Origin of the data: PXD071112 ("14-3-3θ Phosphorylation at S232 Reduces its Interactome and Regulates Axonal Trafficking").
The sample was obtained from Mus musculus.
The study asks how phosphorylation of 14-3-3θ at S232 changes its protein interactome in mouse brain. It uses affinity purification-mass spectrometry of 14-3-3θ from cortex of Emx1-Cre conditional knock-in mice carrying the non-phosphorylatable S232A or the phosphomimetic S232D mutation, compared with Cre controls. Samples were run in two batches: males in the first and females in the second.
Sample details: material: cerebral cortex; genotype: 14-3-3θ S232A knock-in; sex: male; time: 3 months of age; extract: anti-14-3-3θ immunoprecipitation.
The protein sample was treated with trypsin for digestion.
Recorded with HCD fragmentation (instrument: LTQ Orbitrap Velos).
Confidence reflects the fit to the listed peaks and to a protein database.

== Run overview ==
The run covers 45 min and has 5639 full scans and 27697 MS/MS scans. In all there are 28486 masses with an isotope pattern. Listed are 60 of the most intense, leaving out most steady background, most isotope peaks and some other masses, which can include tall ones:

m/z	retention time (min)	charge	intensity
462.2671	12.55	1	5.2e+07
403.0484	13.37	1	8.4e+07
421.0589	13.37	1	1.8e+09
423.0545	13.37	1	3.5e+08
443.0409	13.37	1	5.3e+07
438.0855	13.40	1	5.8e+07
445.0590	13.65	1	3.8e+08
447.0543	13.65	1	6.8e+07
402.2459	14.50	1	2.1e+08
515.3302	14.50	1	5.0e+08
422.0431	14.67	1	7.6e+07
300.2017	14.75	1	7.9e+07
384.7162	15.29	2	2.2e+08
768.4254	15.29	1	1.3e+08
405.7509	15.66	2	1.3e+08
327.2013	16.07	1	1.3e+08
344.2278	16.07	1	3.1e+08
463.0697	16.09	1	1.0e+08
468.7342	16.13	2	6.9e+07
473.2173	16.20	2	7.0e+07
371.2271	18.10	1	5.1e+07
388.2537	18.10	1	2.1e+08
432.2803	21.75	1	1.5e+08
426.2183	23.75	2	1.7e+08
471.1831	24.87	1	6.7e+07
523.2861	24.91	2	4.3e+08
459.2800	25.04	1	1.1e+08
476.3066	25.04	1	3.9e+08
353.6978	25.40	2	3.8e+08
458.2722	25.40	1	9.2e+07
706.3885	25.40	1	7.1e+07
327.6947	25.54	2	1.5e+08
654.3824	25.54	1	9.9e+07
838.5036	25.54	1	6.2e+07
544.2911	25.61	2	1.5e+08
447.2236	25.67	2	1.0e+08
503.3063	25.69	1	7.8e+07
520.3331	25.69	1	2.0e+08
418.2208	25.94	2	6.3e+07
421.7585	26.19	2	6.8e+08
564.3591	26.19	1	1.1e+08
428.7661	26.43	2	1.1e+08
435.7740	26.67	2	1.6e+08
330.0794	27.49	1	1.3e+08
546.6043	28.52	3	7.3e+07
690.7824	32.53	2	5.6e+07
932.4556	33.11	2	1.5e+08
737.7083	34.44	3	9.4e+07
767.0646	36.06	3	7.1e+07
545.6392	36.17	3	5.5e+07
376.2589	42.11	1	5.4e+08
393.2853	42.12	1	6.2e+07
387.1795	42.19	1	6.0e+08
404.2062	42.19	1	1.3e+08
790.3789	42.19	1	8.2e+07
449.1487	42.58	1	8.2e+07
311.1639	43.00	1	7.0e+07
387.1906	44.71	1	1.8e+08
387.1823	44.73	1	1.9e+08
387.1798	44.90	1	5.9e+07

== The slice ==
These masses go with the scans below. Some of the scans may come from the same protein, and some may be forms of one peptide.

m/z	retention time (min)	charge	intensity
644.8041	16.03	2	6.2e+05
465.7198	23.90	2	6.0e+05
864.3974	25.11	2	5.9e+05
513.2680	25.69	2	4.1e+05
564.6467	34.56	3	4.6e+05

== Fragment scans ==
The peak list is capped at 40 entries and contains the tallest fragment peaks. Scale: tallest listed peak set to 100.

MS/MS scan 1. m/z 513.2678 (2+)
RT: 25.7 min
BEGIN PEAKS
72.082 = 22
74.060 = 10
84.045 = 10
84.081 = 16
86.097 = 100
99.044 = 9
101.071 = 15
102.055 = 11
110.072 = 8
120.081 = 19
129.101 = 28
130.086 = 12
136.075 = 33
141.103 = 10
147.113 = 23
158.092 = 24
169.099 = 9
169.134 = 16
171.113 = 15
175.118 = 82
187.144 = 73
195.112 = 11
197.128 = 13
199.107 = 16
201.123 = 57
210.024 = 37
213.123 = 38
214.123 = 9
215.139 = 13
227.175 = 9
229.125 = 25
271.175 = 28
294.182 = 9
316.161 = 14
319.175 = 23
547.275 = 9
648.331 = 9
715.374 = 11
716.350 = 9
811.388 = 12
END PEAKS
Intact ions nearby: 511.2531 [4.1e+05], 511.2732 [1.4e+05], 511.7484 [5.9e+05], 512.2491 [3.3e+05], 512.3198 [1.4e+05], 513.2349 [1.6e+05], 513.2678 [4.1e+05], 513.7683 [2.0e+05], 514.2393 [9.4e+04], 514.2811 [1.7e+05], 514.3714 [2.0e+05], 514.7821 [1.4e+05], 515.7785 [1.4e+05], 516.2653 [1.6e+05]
Annotated peaks: y1 +R 175.118 | y3 +GS 319.175 | y5 +ID 547.275 | y6 +T 648.331 | y7 +Y 811.388 | b2 +TI 215.139 | y1-NH3 158.092 | y6-NH3 2+ 316.161 | b2-H2O 197.128 | a1 74.060 | a2 187.144 | immonium L/I 86.097 | immonium Y 136.075
Proposed sequence: TIYTIDGSR [99%]

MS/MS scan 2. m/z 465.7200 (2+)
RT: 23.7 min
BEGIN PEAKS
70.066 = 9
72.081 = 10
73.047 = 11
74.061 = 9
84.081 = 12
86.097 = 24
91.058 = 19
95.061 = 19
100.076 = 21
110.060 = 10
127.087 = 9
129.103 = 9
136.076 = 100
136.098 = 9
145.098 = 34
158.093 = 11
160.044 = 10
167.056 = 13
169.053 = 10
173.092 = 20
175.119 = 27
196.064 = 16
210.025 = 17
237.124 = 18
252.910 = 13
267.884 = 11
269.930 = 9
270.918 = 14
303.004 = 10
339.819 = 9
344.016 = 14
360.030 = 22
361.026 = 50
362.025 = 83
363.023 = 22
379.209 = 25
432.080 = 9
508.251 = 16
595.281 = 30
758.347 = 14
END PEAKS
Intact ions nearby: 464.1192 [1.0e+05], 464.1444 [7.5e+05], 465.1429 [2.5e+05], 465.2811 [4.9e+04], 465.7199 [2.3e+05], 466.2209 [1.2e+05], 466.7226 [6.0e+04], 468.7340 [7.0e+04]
Annotated peaks: none
Proposed sequence: unassigned

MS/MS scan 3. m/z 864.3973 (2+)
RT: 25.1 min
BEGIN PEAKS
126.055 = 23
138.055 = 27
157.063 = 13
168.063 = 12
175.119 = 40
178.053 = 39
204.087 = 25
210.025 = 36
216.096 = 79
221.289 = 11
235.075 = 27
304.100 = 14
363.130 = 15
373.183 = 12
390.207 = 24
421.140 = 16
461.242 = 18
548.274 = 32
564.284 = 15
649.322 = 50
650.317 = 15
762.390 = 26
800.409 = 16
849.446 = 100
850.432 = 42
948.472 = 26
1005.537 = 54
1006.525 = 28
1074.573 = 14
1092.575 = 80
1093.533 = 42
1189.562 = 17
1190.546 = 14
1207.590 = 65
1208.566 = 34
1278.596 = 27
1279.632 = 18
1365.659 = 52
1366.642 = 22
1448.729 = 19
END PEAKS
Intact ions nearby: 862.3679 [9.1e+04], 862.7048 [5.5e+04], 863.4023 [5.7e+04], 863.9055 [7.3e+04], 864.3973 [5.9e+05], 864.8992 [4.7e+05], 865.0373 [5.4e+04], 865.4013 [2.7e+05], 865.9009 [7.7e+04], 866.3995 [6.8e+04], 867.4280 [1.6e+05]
Annotated peaks: y1 +R 175.119 | y3 +SQ 390.207 | y4 +A 461.242 | y5 +S 548.274 | y6 +T 649.322 | y8 +SL 849.446 | y10 +GV 1005.537 | y11 +S 1092.575 | y12 +D 1207.590 | y14 +SA 1365.659 | b2 +SQ 216.096 | b3 +M(+15.99) 363.130 | y3-NH3 373.183 | y11-H2O 1074.573 | y12-H2O 1189.562 | y12-NH3 1190.546 | M(+15.99)S internal 235.075 | M(+15.99)SAD internal 421.140
Proposed sequence: SQM(+15.99)SADSGVSLTSASQR [99%]

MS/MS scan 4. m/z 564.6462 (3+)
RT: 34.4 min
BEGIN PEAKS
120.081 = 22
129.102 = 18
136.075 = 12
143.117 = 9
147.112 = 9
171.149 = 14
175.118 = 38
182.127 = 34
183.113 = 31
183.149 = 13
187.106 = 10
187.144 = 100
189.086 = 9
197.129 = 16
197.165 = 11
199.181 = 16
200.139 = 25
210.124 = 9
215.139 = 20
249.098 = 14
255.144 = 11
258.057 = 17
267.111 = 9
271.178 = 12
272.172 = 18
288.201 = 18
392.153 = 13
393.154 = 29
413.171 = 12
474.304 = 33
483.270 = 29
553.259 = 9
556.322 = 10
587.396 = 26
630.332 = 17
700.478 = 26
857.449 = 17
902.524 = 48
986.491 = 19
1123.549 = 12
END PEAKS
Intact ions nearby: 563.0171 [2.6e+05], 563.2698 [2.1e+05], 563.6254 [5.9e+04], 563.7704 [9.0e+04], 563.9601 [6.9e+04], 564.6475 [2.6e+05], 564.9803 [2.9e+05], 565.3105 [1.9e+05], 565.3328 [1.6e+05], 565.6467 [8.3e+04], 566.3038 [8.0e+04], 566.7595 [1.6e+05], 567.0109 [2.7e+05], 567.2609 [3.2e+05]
Annotated peaks: y1 +R 175.118 | y2 +P 272.172 | y4 +PN 483.270 | y5 +F 630.332 | y7 +NI 857.449 | y8 +E 986.491 | y9 +H 1123.549 | b2 +TI 215.139 | y2-NH3 255.144 | b2-H2O 197.129 | a2 187.144 | immonium F 120.081
Proposed sequence: TIIIQHENIFPNPR [99%]

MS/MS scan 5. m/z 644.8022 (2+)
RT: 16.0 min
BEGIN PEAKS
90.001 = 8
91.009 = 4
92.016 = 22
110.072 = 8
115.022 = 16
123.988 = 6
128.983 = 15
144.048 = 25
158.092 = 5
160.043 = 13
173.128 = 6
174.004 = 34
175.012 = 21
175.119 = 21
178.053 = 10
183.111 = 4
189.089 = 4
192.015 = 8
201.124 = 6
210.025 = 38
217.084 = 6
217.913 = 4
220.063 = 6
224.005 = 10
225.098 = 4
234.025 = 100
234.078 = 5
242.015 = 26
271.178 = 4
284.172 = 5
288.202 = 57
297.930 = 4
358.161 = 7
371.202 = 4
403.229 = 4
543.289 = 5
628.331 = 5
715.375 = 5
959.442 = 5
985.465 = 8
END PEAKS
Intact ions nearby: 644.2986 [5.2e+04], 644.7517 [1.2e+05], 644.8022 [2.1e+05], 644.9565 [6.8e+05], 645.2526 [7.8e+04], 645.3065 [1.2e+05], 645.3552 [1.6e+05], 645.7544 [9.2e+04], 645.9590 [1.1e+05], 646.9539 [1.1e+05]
Annotated peaks: y2 +HK 284.172 | y3 +S 371.202 | y6 +SGL 628.331 | y7 +S 715.375 | y9 +DE 959.442 | b2 +IS 201.124 | b2-H2O 183.111 | a2 173.128 | immonium H 110.072
Proposed sequence: ISEDESSGLSHK [90%]

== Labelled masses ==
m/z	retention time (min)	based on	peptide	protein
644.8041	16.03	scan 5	ISEDESSGLSHK	Bltp3b
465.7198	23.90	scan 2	not assigned	-
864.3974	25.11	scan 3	SQM(+15.99)SADSGVSLTSASQR	Madd
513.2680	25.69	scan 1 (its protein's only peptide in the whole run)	TIYTIDGSR	Dclk2 (rests on one peptide)
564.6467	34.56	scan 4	TIIIQHENIFPNPR	Srgap2